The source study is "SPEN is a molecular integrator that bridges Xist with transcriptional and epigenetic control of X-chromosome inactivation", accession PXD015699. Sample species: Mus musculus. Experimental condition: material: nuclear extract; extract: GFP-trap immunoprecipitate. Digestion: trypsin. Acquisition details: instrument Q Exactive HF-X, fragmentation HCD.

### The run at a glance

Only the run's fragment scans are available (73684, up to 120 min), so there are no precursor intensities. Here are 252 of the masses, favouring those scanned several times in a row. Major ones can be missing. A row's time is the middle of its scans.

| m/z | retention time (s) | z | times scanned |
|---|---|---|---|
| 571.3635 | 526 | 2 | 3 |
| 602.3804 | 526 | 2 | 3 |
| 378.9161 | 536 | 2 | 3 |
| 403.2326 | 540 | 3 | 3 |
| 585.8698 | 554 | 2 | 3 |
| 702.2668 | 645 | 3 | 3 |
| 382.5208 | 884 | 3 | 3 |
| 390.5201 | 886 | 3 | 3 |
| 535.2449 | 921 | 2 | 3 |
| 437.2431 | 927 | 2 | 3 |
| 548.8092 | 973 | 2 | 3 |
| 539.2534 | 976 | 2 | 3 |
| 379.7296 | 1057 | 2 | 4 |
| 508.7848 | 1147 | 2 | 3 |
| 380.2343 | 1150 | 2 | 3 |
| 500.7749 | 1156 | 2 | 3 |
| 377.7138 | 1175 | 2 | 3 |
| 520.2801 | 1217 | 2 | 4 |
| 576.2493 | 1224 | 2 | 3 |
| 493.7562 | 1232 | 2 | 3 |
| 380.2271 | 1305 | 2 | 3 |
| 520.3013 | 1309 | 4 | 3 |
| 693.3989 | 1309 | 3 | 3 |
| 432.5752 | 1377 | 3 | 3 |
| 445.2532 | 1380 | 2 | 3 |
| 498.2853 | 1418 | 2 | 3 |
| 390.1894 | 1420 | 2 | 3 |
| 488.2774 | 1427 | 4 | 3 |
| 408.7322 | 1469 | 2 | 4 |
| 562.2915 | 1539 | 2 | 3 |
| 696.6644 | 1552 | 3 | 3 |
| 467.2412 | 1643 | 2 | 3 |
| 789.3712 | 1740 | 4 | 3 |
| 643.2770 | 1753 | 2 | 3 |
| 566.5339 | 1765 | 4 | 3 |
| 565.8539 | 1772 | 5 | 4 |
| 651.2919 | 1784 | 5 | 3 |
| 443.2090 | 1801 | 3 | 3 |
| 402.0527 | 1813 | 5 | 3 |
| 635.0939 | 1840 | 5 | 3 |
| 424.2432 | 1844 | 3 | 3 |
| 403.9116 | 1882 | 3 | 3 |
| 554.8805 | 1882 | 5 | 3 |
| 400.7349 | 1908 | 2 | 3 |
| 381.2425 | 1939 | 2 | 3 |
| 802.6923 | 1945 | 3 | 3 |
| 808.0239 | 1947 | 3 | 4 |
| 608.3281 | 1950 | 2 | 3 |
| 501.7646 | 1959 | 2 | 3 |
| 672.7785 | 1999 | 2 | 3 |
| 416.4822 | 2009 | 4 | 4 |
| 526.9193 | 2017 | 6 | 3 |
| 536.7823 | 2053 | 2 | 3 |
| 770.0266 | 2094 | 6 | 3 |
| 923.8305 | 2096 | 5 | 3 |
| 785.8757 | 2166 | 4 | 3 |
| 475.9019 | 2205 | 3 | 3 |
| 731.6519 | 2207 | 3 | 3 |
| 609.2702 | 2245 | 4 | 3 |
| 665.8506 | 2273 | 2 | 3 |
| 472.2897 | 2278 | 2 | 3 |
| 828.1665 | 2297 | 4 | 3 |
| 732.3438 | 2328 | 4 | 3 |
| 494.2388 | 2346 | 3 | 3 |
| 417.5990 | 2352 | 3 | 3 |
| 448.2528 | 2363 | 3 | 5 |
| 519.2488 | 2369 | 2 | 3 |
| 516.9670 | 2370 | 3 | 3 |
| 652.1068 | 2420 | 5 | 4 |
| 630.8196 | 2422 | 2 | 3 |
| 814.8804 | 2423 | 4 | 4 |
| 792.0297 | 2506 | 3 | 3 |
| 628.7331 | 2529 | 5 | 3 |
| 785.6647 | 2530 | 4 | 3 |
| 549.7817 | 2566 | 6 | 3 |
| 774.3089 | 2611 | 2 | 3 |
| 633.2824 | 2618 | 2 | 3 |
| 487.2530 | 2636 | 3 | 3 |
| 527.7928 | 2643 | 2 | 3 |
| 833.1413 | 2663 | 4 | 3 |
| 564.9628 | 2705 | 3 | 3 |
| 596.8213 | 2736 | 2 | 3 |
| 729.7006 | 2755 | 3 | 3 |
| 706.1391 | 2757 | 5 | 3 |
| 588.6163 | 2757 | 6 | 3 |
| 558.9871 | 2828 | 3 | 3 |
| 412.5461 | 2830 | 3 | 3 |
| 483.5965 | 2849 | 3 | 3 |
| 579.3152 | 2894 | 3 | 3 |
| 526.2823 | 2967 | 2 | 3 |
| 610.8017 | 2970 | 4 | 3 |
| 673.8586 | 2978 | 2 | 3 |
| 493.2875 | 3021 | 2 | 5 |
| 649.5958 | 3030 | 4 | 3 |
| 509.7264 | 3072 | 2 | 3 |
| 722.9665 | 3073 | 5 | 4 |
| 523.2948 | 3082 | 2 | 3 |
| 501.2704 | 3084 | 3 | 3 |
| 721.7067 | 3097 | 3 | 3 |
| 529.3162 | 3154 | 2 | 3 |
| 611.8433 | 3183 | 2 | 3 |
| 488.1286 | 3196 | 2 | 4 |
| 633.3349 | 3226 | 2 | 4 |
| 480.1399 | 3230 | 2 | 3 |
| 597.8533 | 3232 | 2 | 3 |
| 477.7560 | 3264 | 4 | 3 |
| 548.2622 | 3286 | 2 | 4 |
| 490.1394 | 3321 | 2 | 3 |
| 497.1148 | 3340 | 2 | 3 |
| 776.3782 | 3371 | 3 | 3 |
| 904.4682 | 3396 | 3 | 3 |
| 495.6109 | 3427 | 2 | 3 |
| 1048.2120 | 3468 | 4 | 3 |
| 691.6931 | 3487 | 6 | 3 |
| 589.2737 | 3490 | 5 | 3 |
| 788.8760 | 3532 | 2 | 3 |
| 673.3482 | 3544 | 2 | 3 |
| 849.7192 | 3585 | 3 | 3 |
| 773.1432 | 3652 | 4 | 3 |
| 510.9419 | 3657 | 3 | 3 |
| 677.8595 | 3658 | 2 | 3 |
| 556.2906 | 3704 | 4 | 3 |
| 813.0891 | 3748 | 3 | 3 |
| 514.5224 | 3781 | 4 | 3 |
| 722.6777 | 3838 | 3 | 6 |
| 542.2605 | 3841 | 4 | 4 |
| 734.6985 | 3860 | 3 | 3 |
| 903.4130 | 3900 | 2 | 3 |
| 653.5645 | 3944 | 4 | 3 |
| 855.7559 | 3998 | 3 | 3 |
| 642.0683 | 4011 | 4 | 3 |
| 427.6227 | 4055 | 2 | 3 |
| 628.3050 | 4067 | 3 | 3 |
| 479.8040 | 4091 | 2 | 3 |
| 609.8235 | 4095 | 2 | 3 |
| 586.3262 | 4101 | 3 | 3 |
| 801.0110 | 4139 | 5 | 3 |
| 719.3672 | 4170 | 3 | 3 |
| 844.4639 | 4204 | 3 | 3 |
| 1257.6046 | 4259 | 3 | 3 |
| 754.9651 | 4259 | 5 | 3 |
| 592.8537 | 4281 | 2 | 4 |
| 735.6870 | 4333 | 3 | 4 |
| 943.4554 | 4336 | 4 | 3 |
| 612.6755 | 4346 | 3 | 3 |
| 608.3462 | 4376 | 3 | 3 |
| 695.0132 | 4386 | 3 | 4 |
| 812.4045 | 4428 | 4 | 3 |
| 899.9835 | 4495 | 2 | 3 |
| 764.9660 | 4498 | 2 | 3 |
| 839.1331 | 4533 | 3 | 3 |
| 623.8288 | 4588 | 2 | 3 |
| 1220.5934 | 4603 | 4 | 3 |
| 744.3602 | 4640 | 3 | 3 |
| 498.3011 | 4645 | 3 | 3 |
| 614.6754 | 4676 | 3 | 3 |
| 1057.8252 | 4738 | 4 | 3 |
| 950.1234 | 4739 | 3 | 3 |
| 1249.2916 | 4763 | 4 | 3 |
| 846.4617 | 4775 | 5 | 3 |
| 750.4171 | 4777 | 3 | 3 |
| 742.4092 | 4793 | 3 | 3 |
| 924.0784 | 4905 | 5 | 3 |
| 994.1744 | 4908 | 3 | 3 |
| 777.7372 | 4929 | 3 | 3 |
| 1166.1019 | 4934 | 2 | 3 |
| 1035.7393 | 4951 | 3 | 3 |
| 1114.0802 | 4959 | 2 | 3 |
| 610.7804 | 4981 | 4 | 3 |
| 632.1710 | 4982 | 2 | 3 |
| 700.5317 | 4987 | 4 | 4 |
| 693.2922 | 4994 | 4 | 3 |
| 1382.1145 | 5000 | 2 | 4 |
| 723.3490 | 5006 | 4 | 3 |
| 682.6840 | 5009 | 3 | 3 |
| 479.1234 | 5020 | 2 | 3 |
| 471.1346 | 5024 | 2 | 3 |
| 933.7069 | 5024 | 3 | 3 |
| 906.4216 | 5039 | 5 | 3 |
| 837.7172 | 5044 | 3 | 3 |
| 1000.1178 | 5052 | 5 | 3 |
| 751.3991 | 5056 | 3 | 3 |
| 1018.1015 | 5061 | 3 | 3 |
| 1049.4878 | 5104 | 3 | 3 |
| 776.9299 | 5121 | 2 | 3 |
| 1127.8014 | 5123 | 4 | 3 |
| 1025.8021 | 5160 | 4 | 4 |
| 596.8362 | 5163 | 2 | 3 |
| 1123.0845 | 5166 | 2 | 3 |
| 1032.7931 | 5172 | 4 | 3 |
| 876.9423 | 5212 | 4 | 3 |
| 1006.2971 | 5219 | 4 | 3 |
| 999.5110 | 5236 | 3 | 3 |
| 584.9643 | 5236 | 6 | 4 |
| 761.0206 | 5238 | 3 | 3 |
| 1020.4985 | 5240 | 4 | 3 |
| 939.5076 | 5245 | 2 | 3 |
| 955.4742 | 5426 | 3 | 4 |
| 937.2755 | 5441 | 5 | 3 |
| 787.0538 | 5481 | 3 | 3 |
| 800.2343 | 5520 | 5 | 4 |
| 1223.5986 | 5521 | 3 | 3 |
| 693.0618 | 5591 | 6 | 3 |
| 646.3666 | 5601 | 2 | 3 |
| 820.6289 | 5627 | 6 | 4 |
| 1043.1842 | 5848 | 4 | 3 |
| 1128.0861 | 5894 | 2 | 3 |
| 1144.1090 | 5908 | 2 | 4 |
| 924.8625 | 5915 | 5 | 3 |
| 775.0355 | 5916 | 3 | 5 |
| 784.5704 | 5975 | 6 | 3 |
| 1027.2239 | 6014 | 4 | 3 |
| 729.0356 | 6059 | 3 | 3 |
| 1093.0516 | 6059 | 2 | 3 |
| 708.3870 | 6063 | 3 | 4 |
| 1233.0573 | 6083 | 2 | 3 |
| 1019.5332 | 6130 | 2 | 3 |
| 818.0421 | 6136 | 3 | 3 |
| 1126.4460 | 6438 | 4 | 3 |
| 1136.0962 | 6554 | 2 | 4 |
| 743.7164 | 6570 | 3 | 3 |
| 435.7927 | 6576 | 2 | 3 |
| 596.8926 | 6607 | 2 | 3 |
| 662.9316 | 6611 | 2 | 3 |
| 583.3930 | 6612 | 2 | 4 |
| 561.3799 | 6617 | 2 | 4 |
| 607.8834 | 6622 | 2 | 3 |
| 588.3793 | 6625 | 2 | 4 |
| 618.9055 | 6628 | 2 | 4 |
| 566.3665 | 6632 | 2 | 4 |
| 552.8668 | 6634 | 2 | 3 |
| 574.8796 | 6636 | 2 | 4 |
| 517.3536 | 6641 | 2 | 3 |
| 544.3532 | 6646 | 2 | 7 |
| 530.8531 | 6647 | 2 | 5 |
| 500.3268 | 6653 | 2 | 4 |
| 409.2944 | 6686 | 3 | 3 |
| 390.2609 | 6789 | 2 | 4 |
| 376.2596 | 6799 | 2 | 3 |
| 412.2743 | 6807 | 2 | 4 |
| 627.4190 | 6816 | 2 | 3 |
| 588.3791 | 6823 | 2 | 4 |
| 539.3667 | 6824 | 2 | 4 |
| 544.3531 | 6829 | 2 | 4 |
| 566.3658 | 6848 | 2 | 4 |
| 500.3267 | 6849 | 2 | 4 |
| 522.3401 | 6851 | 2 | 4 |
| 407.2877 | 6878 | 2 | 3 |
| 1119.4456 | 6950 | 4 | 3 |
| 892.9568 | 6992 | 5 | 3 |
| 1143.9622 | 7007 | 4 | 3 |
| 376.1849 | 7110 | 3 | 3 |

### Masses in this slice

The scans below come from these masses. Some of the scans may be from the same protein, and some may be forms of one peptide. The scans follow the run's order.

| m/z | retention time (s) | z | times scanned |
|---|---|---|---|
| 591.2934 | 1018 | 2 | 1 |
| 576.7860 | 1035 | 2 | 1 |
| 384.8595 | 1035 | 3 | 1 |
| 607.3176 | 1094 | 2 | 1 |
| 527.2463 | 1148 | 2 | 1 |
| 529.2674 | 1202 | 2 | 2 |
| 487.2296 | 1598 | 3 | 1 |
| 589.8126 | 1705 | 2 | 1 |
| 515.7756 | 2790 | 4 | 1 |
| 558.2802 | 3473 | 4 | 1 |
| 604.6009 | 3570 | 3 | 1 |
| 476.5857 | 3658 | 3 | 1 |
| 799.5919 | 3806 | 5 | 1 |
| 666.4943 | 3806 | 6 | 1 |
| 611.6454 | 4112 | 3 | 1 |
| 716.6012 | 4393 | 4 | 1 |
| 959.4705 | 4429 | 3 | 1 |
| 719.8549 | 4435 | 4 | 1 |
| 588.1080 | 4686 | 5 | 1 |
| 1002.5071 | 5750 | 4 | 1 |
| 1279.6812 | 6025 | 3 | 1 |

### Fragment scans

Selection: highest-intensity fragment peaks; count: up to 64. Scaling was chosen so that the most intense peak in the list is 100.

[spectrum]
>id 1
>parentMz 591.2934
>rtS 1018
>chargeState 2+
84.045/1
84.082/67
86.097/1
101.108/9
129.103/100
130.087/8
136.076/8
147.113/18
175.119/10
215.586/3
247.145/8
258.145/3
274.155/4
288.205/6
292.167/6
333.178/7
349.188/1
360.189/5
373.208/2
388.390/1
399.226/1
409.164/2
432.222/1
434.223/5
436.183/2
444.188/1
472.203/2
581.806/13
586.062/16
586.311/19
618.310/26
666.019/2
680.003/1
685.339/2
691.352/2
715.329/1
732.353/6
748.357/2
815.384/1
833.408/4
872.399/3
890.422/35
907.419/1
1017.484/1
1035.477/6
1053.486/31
Best hit: KYGTNPSTGEK (very strong, 99%)
Protein: RING-type E3 ubiquitin-protein ligase PPIL2 (Ppil2, Q9D787)
Interpreted peaks:
mz,ion
84.045,immonium E-H2O
84.082,immonium K-NH3
101.108,a1
129.103,y1-H2O
130.087,y1-NH3
136.076,immonium Y
147.113,y1
258.145,y2-H2O
274.155,b2-H2O
292.167,b2
333.178,y3
349.188,b3
432.222,b4-H2O
434.223,y4
436.183,int. YGTN
472.203,int. PSTGE
618.310,y6
715.329,y7-NH3
732.353,y7
748.357,b7
815.384,y8-H2O
833.408,y8
890.422,y9
1035.477,b10
1053.486,y10

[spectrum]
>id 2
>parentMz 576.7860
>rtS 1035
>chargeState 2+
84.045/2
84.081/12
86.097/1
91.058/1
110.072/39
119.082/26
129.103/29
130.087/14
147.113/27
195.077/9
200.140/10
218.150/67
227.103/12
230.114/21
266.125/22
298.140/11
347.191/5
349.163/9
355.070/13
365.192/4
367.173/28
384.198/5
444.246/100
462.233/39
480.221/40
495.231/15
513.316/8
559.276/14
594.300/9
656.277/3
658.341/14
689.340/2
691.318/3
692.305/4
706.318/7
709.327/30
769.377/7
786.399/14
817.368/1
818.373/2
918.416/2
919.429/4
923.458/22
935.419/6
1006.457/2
Best hit: TQHQVDPEAK (very strong, 99%)
Protein: RING-type E3 ubiquitin-protein ligase PPIL2 (Ppil2, Q9D787)
Interpreted peaks:
mz,ion
84.045,immonium E-H2O
84.081,immonium K-NH3
110.072,immonium H
129.103,y1-H2O
130.087,y1-NH3
147.113,y1
200.140,y2-H2O
218.150,y2
227.103,int. PE
230.114,b2
266.125,int. QH
298.140,int. PEA
347.191,y3
349.163,b3-H2O
365.192,int. HQV
367.173,b3
444.246,y4
462.233,y8^2
480.221,int. HQVD
495.231,b4
559.276,y5
594.300,b5
658.341,y6
691.318,b6-H2O
692.305,b6-NH3
709.327,b6
769.377,y7-NH3
786.399,y7
923.458,y8
935.419,b8
1006.457,b9

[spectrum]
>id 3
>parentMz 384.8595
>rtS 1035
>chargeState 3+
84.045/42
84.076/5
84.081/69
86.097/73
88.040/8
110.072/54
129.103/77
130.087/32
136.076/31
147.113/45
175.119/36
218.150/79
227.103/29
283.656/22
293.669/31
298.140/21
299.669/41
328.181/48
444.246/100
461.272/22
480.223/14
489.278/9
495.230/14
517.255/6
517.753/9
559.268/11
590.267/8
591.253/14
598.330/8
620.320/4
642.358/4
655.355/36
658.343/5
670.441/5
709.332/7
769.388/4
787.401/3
Same neutral mass as scan 2, in a different charge state and at about the same time. Shared peaks include that scan's b4, b6, y1, y2, y4, y5 and y6.
Best hit: TQHQVDPEAK (very strong, 99%)
Protein: RING-type E3 ubiquitin-protein ligase PPIL2 (Ppil2, Q9D787)
Interpreted peaks:
mz,ion
84.045,immonium E-H2O
84.081,immonium K-NH3
88.040,immonium D
110.072,immonium H
129.103,y1-H2O
130.087,y1-NH3
147.113,y1
218.150,y2
298.140,int. PEA
444.246,y4
480.223,int. HQVD
495.230,b4
517.255,y9-H2O^2
517.753,y9-NH3^2
559.268,y5
658.343,y6
709.332,b6

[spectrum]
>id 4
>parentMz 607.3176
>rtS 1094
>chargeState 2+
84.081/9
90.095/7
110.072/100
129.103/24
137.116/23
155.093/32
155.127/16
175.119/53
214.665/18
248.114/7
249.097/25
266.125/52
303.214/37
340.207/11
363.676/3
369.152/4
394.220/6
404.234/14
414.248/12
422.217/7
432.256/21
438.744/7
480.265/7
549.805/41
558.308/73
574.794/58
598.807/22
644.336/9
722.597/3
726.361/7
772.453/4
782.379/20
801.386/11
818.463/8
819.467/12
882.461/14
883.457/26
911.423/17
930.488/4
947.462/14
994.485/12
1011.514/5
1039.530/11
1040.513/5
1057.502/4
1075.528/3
Best hit: DRNLAPDEKR (very strong, 98%)
Protein: Luc7-like protein 3 (Luc7l3, Q5SUF2)
Interpreted peaks:
mz,ion
84.081,immonium K-NH3
175.119,y1
303.214,y2
369.152,b3-NH3
414.248,y3-H2O
432.256,y3
549.805,y9^2
598.807,p-NH3^2
644.336,y5
782.379,b7
911.423,b8

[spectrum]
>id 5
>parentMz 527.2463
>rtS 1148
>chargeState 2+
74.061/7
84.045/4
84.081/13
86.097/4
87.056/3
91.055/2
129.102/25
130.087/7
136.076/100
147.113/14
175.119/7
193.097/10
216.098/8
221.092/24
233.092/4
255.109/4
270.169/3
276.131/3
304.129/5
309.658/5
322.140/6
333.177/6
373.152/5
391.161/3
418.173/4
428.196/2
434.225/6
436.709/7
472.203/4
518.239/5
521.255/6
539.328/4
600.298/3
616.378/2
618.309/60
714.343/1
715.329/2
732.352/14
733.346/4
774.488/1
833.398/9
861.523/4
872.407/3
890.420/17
Relative to scan 1, the neutral mass is about 128.09 Da lighter. Recurring here: that scan's y1, y3, y4, y6, y7, y8 and y9. Moved by the same mass: scan 1's b3 to 221.092 (b2 here).
Best hit: YGTNPSTGEK (very strong, 99%)
Protein: RING-type E3 ubiquitin-protein ligase PPIL2 (Ppil2, Q9D787)
Interpreted peaks:
mz,ion
74.061,immonium T
84.045,immonium E-H2O
84.081,immonium K-NH3
87.056,immonium N
129.102,y1-H2O
130.087,y1-NH3
136.076,immonium Y
147.113,y1
193.097,a2
216.098,int. TN
221.092,b2
304.129,b3-H2O
309.658,y6^2
322.140,b3
333.177,y3
418.173,b4-H2O
434.225,y4
436.709,y9-H2O^2
472.203,int. PSTGE
518.239,p-H2O^2
521.255,y5
600.298,y6-H2O
618.309,y6
714.343,y7-H2O
715.329,y7-NH3
732.352,y7
833.398,y8
872.407,y9-H2O
890.420,y9

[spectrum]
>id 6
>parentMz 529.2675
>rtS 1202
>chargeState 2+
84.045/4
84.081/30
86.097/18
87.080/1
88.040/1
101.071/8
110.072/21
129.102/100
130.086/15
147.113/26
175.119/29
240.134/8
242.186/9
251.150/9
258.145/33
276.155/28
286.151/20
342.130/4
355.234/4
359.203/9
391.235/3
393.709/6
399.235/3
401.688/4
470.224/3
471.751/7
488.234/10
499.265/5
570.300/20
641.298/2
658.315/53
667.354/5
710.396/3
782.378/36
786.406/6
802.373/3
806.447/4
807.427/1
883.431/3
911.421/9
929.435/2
Against scan 4, this peptide measures about 156.10 Da lighter. The peaks in common include scan 4's b7 and b8. Moved by the same mass, divided by the ion's charge: that scan's y2 to 147.113 (y1 here), y3 to 276.155 (y2 here), y5 to 488.234 (y4 here), y9^2 to 471.751 (y8^2 here).
Best hit: DRNLAPDEK (very strong, 99%)
Protein: Luc7-like protein 3 (Luc7l3, Q5SUF2)
Interpreted peaks:
mz,ion
84.045,immonium E-H2O
84.081,immonium K-NH3
86.097,immonium L/I
88.040,a1
129.102,y1-H2O
130.086,y1-NH3
147.113,y1
258.145,y2-H2O
276.155,y2
342.130,int. PDE
470.224,y4-H2O
471.751,y8^2
488.234,y4
499.265,b4
570.300,b5
667.354,b6
782.378,b7
786.406,y7
883.431,a8
911.421,b8

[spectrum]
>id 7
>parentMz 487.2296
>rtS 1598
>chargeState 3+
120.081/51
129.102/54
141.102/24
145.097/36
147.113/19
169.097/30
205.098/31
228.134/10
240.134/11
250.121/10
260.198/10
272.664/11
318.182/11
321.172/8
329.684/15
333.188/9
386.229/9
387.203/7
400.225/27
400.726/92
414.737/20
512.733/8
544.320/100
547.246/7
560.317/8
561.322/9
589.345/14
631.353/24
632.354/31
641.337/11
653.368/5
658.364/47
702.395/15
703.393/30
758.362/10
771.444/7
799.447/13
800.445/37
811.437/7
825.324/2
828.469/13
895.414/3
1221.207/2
Best hit: SNVRWDHESVCK (strong, 90%)
Protein: Luc7-like protein 3 (Luc7l3, Q5SUF2)
Interpreted peaks:
mz,ion
129.102,y1-H2O
147.113,y1
250.121,y2
512.733,b8^2
547.246,y5-H2O
758.362,b6
895.414,b7
Probably co-isolated: TAPAANLASR (2+, m/z 486.27): y3 333.188, y5 560.317, y6 631.353, y8 799.447

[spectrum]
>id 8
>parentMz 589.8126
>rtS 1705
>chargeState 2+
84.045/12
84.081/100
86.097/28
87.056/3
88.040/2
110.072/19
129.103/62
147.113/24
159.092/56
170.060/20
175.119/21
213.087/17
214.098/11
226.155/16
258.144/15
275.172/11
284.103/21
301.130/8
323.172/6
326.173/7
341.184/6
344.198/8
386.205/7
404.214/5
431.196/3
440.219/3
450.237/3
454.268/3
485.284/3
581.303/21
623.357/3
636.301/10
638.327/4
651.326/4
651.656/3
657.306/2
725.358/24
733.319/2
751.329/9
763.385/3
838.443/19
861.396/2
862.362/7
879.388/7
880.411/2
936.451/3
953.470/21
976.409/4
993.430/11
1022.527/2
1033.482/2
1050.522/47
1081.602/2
Best hit: KPDISQTSFR (very strong, 99%)
Protein: RING-type E3 ubiquitin-protein ligase PPIL2 (Ppil2, Q9D787)
Interpreted peaks:
mz,ion
84.045,immonium Q-NH3
84.081,immonium K-NH3
86.097,immonium L/I
88.040,immonium D
175.119,y1
226.155,b2
323.172,b3-H2O
326.173,b6-H2O^2
341.184,b3
454.268,b4
581.303,p-NH3^2
638.327,y5
725.358,y6
838.443,y7
936.451,y8-NH3
953.470,y8
1050.522,y9
Probably co-isolated: WNQDTMEQK (2+, m/z 590.26): y1 147.113, y2 275.172, b2 301.130, y3 404.214, y5 636.301, y6 751.329, y7 879.388, y8 993.430

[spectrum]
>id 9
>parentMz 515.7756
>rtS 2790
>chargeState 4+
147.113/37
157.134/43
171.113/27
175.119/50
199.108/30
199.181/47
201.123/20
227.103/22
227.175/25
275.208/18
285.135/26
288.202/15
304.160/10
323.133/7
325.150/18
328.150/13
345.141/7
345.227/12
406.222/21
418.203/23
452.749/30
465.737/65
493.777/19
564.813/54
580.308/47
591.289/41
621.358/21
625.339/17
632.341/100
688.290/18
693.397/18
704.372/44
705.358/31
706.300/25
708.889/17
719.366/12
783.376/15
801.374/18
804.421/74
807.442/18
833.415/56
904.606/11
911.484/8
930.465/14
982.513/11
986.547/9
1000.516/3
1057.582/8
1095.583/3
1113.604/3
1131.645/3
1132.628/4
Best hit: EFKGDEILAATMRPPEKK (strong, 90%)
Protein: RING-type E3 ubiquitin-protein ligase PPIL2 (Ppil2, Q9D787)
Interpreted peaks:
mz,ion
147.113,y1
275.208,y2
345.141,b6-NH3^2
493.777,y8^2
564.813,y10^2
621.358,y11^2
688.290,b6-H2O
706.300,b6
801.374,b7-H2O
986.547,y8
1057.582,y9
Probably co-isolated: TPELTWER (2+, m/z 516.26): y1 175.119, b2 199.108, y2 304.160, b3 328.150, y4 591.289, y5 704.372, y6 833.415, y7 930.465

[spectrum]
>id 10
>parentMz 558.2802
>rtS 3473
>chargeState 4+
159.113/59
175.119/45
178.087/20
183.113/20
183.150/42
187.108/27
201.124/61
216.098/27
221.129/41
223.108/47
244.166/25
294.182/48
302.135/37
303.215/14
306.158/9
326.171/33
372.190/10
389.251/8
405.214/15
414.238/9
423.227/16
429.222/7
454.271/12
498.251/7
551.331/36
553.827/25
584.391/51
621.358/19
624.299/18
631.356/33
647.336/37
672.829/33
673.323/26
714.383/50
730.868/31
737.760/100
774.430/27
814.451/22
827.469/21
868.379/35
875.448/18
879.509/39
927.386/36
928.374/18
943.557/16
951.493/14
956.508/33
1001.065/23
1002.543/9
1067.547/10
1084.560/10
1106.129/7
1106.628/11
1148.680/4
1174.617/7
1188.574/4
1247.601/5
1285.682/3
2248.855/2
Best hit: NTNSETRETLQELYKEFK (strong, 90%)
Protein: RING-type E3 ubiquitin-protein ligase PPIL2 (Ppil2, Q9D787)
Interpreted peaks:
mz,ion
216.098,b2
294.182,y2
405.214,y3-H2O
414.238,y6^2
423.227,y3
714.383,y5
827.469,y6
956.508,y7
1067.547,y8-NH3
1084.560,y8

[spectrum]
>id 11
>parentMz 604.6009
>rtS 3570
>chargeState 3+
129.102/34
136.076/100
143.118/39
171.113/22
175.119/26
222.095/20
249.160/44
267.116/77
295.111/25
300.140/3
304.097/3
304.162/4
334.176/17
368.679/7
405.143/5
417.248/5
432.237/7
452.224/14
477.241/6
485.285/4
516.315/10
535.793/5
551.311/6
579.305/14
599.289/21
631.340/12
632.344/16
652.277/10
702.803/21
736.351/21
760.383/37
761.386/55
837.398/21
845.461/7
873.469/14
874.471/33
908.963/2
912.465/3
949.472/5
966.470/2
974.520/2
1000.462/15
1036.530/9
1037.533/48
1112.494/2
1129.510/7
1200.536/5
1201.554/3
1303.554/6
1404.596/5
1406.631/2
Best hit: MYITCAEYTHFYGGR (very strong, 99%)
Protein: RING-type E3 ubiquitin-protein ligase PPIL2 (Ppil2, Q9D787)
Interpreted peaks:
mz,ion
136.076,immonium Y
175.119,y1
267.116,a2
295.111,b2
304.097,int. CAE
368.679,y6^2
405.143,int. TCAE
452.224,y4
599.289,y5
652.277,y11^2
702.803,y12^2
736.351,y6
837.398,y7
1000.462,y8
1129.510,y9
1200.536,y10
1303.554,y11
1404.596,y12

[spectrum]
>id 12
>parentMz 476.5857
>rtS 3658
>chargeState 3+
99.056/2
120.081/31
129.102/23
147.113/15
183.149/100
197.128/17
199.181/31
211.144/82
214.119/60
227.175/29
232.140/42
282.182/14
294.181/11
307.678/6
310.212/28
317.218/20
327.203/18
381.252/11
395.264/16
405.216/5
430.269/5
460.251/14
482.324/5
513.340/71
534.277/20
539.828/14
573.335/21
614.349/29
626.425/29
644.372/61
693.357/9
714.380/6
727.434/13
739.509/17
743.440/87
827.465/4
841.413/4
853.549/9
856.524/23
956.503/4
Relative to scan 10, the neutral mass is about 802.36 Da lighter. The peaks in common include that scan's y2, y6 and y7.
Best hit: ETLQELYKEFK (strong, 90%)
Protein: RING-type E3 ubiquitin-protein ligase PPIL2 (Ppil2, Q9D787)
Interpreted peaks:
mz,ion
120.081,immonium F
129.102,y1-H2O
147.113,y1
294.181,y2
405.216,y3-H2O
534.277,y8-NH3^2
827.465,y6
956.503,y7
Probably co-isolated: VNIIPVIGK (2+, m/z 476.81): b2 214.119, y3 317.218, b3 327.203, y5 513.340, y6 626.425, y7 739.509, y8 853.549

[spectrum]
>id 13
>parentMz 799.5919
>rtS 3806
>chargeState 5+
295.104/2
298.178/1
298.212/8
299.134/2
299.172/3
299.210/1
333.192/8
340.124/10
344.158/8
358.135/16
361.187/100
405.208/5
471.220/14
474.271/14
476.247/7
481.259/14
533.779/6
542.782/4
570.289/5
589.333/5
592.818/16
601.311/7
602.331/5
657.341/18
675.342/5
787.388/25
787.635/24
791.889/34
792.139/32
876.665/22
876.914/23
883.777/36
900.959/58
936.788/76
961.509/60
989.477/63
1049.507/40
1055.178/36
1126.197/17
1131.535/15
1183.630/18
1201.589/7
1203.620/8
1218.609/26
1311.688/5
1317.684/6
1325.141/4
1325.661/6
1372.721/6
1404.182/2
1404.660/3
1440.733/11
Best hit: NFVIQGGDPTGTGTGGESFWGKPFKDEFRPNLSHTGR (strong, 90%)
Protein: RING-type E3 ubiquitin-protein ligase PPIL2 (Ppil2, Q9D787)
Interpreted peaks:
mz,ion
299.172,int. IQG
333.192,y3
344.158,b3-NH3
358.135,int. QGGD
361.187,b3
474.271,b4
592.818,y10^2
602.331,b5
657.341,y11^2
883.777,y23^3
900.959,y15^2
1055.178,y29^3
1131.535,y32^3
1203.620,y20^2
1325.141,y23^2
1404.182,y25^2

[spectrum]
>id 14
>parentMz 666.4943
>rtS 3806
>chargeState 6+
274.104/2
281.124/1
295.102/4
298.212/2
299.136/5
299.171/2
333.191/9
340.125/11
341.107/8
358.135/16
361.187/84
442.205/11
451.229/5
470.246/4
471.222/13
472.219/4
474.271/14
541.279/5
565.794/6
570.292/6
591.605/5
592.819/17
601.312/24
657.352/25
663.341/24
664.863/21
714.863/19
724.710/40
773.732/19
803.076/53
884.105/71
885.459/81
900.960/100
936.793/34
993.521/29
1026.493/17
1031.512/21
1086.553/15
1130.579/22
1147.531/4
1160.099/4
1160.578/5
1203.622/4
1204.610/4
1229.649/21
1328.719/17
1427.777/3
Same neutral mass as scan 13, in a different charge state and at about the same time. Recurring here: that scan's b3, b4, y3, y10^2, y15^2 and y20^2.
Best hit: NFVIQGGDPTGTGTGGESFWGKPFKDEFRPNLSHTGR (strong, 90%)
Protein: RING-type E3 ubiquitin-protein ligase PPIL2 (Ppil2, Q9D787)
Interpreted peaks:
mz,ion
274.104,int. GES
299.171,int. IQG
333.191,y3
358.135,int. QGGD
361.187,b3
470.246,y4
474.271,b4
592.819,y10^2
724.710,y18^3
773.732,y19^3
900.960,y15^2
993.521,y17^2
1086.553,y18^2
1160.099,y19^2
1203.622,y20^2

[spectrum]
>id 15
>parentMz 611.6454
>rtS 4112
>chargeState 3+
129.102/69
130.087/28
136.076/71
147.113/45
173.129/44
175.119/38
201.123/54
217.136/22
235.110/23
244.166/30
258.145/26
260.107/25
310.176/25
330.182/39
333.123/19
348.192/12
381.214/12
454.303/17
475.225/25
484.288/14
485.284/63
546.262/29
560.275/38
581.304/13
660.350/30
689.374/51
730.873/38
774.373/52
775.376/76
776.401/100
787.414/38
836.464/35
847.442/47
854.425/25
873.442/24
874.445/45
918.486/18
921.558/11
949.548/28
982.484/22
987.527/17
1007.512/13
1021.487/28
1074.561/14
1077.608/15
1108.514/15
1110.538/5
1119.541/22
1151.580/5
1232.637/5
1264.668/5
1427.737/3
Best hit: AGMLDILHQSGSELAYK (very strong, 99%)
Protein: Zinc finger SWIM domain-containing protein 3 (Zswim3, Q8CFL8)
Interpreted peaks:
mz,ion
129.102,y1-H2O
130.087,y1-NH3
136.076,immonium Y
147.113,y1
260.107,b3
310.176,y2
348.192,int. LAY
381.214,y3
560.275,y10^2
730.873,y13^2
787.414,y14^2
854.425,y8
982.484,y9
1119.541,y10
1232.637,y11

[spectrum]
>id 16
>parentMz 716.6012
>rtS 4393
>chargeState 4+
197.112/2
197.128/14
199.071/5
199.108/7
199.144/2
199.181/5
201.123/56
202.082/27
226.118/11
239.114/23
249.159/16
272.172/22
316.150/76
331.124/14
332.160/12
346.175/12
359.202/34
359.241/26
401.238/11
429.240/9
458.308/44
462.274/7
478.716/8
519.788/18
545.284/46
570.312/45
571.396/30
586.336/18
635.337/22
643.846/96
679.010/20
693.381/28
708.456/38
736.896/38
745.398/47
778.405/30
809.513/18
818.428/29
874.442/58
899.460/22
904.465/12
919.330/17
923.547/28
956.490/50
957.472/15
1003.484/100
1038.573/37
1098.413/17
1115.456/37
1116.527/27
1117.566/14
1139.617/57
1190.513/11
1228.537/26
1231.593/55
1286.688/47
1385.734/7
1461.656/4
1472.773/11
Best hit: NSEGQYHCPVLYSVFTDNTHIVAIR (very strong, 99%)
Protein: RING-type E3 ubiquitin-protein ligase PPIL2 (Ppil2, Q9D787)
Interpreted peaks:
mz,ion
197.128,int. PV
202.082,b2
239.114,int. TH
331.124,b3
359.241,y3
458.308,y4
462.274,y8^2
519.788,y9^2
570.312,y10^2
571.396,y5
635.337,y11-NH3^2
643.846,y11^2
693.381,y12^2
708.456,y6
736.896,y13^2
818.428,y14^2
919.330,b8
923.547,y8
1038.573,y9
1115.456,b10
1139.617,y10
1228.537,b11
1286.688,y11
1472.773,y13

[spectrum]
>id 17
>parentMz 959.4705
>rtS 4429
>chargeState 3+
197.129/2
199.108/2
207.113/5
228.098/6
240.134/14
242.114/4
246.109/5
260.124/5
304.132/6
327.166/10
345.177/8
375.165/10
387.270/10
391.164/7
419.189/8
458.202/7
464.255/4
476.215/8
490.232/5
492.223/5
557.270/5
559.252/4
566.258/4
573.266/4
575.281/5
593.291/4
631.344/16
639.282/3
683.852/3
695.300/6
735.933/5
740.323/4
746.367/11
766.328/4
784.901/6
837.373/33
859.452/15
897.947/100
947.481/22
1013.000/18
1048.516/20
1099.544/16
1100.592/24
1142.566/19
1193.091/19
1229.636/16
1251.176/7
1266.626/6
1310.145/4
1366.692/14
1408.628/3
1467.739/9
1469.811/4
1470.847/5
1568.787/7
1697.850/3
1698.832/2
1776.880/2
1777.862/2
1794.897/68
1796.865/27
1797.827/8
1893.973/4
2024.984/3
Best hit: VSASFTSTAMVPETTHEAAVIDEDVLR (very strong, 99%)
Protein: RING-type E3 ubiquitin-protein ligase PPIL2 (Ppil2, Q9D787)
Interpreted peaks:
mz,ion
197.129,int. VP
228.098,int. SAS-H2O
240.134,b3-H2O
242.114,int. STA-H2O
246.109,int. SAS
260.124,int. STA
304.132,int. TAM
327.166,b4-H2O
345.177,b4
387.270,y3
391.164,int. STAM
566.258,int. PETTH
575.281,b6-H2O
593.291,b6
631.344,y5
683.852,y12^2
695.300,int. PETTHE
746.367,y6
784.901,y14^2
859.452,y7
897.947,y16^2
947.481,y17^2
1013.000,y18^2
1048.516,y19^2
1100.592,y10
1142.566,y21^2
1193.091,y22^2
1229.636,y11
1266.626,y23^2
1310.145,y24^2
1366.692,y12
1467.739,y13
1568.787,y14
1697.850,y15
1776.880,y16-H2O
1777.862,y16-NH3
1794.897,y16
1893.973,y17
2024.984,y18

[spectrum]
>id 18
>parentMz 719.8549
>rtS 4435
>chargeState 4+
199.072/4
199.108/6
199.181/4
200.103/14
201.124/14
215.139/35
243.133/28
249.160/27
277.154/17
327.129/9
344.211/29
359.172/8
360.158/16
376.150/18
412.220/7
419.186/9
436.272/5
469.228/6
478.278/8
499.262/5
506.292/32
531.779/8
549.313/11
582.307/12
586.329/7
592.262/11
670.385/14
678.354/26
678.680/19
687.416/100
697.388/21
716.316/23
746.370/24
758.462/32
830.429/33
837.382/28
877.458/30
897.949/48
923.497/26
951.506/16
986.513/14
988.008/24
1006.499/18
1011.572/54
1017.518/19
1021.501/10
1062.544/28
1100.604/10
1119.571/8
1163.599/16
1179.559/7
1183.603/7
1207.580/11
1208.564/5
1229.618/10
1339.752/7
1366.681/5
The same neutral mass as scan 17, in a different charge state and at about the same time. Shared peaks include scan 17's y6, y10, y11, y12 and y16^2.
Best hit: VSASFTSTAMVPETTHEAAVIDEDVLR (weak, 60%); or something unlisted (weak, 40%)
Protein: RING-type E3 ubiquitin-protein ligase PPIL2 (Ppil2, Q9D787), if the peptide is right
Interpreted peaks:
mz,ion
746.370,y6
897.949,y16^2
1100.604,y10
1179.559,b12
1229.618,y11
1366.681,y12

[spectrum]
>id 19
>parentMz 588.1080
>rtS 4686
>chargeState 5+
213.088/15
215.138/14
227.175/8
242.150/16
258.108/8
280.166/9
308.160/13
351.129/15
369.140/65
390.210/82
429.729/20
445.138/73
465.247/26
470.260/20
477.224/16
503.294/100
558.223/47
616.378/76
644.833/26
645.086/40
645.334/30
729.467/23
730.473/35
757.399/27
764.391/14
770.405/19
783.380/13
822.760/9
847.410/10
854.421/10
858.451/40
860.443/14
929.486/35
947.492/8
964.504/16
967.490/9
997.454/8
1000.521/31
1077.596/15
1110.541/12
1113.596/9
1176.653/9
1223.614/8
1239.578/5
Best hit: ETLQELYKEFKGDEILAATMRPPEK (strong, 90%)
Protein: RING-type E3 ubiquitin-protein ligase PPIL2 (Ppil2, Q9D787)
Interpreted peaks:
mz,ion
213.088,b2-H2O
429.729,y7^2
465.247,y8^2
470.260,y4
757.399,y6
764.391,y14^2
847.410,b14-NH3^2
858.451,y7
929.486,y8
1000.521,y9
1113.596,y10

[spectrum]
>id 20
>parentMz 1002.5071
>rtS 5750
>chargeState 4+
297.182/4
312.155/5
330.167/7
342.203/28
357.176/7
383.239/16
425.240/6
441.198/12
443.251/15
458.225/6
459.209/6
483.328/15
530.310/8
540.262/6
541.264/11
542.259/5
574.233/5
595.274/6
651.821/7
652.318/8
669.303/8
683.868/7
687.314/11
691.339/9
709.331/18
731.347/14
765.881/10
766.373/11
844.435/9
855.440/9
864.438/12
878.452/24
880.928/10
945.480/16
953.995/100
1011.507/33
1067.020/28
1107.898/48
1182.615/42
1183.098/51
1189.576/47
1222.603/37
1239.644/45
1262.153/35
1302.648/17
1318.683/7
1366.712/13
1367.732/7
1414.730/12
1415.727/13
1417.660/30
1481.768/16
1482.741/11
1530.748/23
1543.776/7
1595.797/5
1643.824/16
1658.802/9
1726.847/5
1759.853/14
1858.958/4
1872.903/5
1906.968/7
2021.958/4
Best hit: DLLTDEPFSRQDIITLQDPTNLDKFNVSNFFHVK (strong, 90%)
Protein: RING-type E3 ubiquitin-protein ligase PPIL2 (Ppil2, Q9D787)
Interpreted peaks:
mz,ion
312.155,int. LTD-H2O
330.167,int. LTD
342.203,b3
357.176,int. QDI
383.239,y3
425.240,b4-H2O
443.251,b4
458.225,int. TLQD
459.209,int. LTDE
530.310,y4
540.262,b5-H2O
541.264,int. PTNLD
651.821,b11^2
652.318,b11^2 13C
669.303,b6-H2O
683.868,y11^2
687.314,b6
709.331,b12^2
731.347,int. PFSRQD
765.881,b13^2
766.373,b7-H2O
864.438,b15-NH3^2
878.452,y7
945.480,y16-NH3^2
953.995,y16^2
1011.507,y17^2
1067.020,y18-NH3^2
1182.615,y20^2
1222.603,y31^3
1302.648,b11
1366.712,y11
1417.660,b12
1481.768,y12
1530.748,b13
1643.824,b14
1726.847,b15-H2O
1872.903,b32-NH3^2
1906.968,y16

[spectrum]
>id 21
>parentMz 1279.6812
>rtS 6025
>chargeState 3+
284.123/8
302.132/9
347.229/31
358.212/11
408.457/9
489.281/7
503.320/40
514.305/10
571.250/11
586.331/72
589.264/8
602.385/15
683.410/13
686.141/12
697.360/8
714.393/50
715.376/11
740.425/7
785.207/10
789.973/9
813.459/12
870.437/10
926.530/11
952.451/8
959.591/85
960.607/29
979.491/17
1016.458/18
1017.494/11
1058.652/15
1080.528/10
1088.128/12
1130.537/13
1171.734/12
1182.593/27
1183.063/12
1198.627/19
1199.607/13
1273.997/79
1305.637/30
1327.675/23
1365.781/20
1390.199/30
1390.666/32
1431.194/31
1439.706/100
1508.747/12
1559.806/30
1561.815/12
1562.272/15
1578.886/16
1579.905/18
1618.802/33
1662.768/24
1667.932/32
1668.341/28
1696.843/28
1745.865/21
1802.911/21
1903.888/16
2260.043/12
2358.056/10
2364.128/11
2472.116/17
Best hit: EATWTMSNITAGRQDQIQQVVNHGLVPFLVGVLSK (strong, 90%)
Protein: Importin subunit alpha-1 (Kpna2, P52293)
Interpreted peaks:
mz,ion
284.123,b3-H2O
302.132,b3
347.229,y3
358.212,int. PFL
503.320,y5
514.305,int. PFLVG
571.250,b5-H2O
589.264,b5
602.385,y6
683.410,y13^2
740.425,y14^2
789.973,y15^2
952.451,b17^2
959.591,y9
1016.458,b9-H2O
1058.652,y10
1080.528,b19^2
1088.128,y20^2
1171.734,y11
1273.997,p-NH3^3
1390.199,b25^2
1431.194,b26-NH3^2
1439.706,b26^2
1662.768,b15
1745.865,b32^2
1903.888,b17

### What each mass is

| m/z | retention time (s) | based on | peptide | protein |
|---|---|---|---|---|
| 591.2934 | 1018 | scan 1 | KYGTNPSTGEK | Ppil2 |
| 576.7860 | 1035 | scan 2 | TQHQVDPEAK | Ppil2 |
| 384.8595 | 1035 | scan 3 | TQHQVDPEAK | Ppil2 |
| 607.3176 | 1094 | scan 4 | DRNLAPDEKR | Luc7l3 |
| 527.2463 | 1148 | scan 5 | YGTNPSTGEK | Ppil2 |
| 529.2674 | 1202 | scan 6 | DRNLAPDEK | Luc7l3 |
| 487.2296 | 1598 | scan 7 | SNVRWDHESVCK | Luc7l3 |
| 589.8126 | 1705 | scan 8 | KPDISQTSFR | Ppil2 |
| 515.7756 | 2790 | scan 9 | EFKGDEILAATMRPPEKK | Ppil2 |
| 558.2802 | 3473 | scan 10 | NTNSETRETLQELYKEFK | Ppil2 |
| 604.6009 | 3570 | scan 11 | MYITCAEYTHFYGGR | Ppil2 |
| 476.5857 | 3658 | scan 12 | ETLQELYKEFK | Ppil2 |
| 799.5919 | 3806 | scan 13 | NFVIQGGDPTGTGTGGESFWGKPFKDEFRPNLSHTGR | Ppil2 |
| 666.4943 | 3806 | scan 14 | NFVIQGGDPTGTGTGGESFWGKPFKDEFRPNLSHTGR | Ppil2 |
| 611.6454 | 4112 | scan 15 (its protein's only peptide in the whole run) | AGMLDILHQSGSELAYK | Zswim3 (rests on one peptide) |
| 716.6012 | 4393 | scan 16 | NSEGQYHCPVLYSVFTDNTHIVAIR | Ppil2 |
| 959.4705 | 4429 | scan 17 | VSASFTSTAMVPETTHEAAVIDEDVLR | Ppil2 |
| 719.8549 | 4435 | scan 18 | VSASFTSTAMVPETTHEAAVIDEDVLR (uncertain) | Ppil2, if the peptide is right |
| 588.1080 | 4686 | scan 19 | ETLQELYKEFKGDEILAATMRPPEK | Ppil2 |
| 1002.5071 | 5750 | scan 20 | DLLTDEPFSRQDIITLQDPTNLDKFNVSNFFHVK | Ppil2 |
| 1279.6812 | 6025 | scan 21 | EATWTMSNITAGRQDQIQQVVNHGLVPFLVGVLSK | Kpna2 |

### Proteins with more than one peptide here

- Scans 1, 2, 3, 5, 8, 9, 10, 11, 12, 13, 14, 16, 17, 19 and 20: 13 peptides of RING-type E3 ubiquitin-protein ligase PPIL2 (Ppil2, Q9D787). These scans cover residues 11-35, 72-82, 96-120, 143-176, 199-231, 246-272, 327-363 and 452-461 of its 521 residues. Scan 18 may belong here too.
- Scans 4, 6 and 7: 3 peptides of Luc7-like protein 3 (Luc7l3, Q5SUF2). These scans cover residues 15-36 of its 432 residues.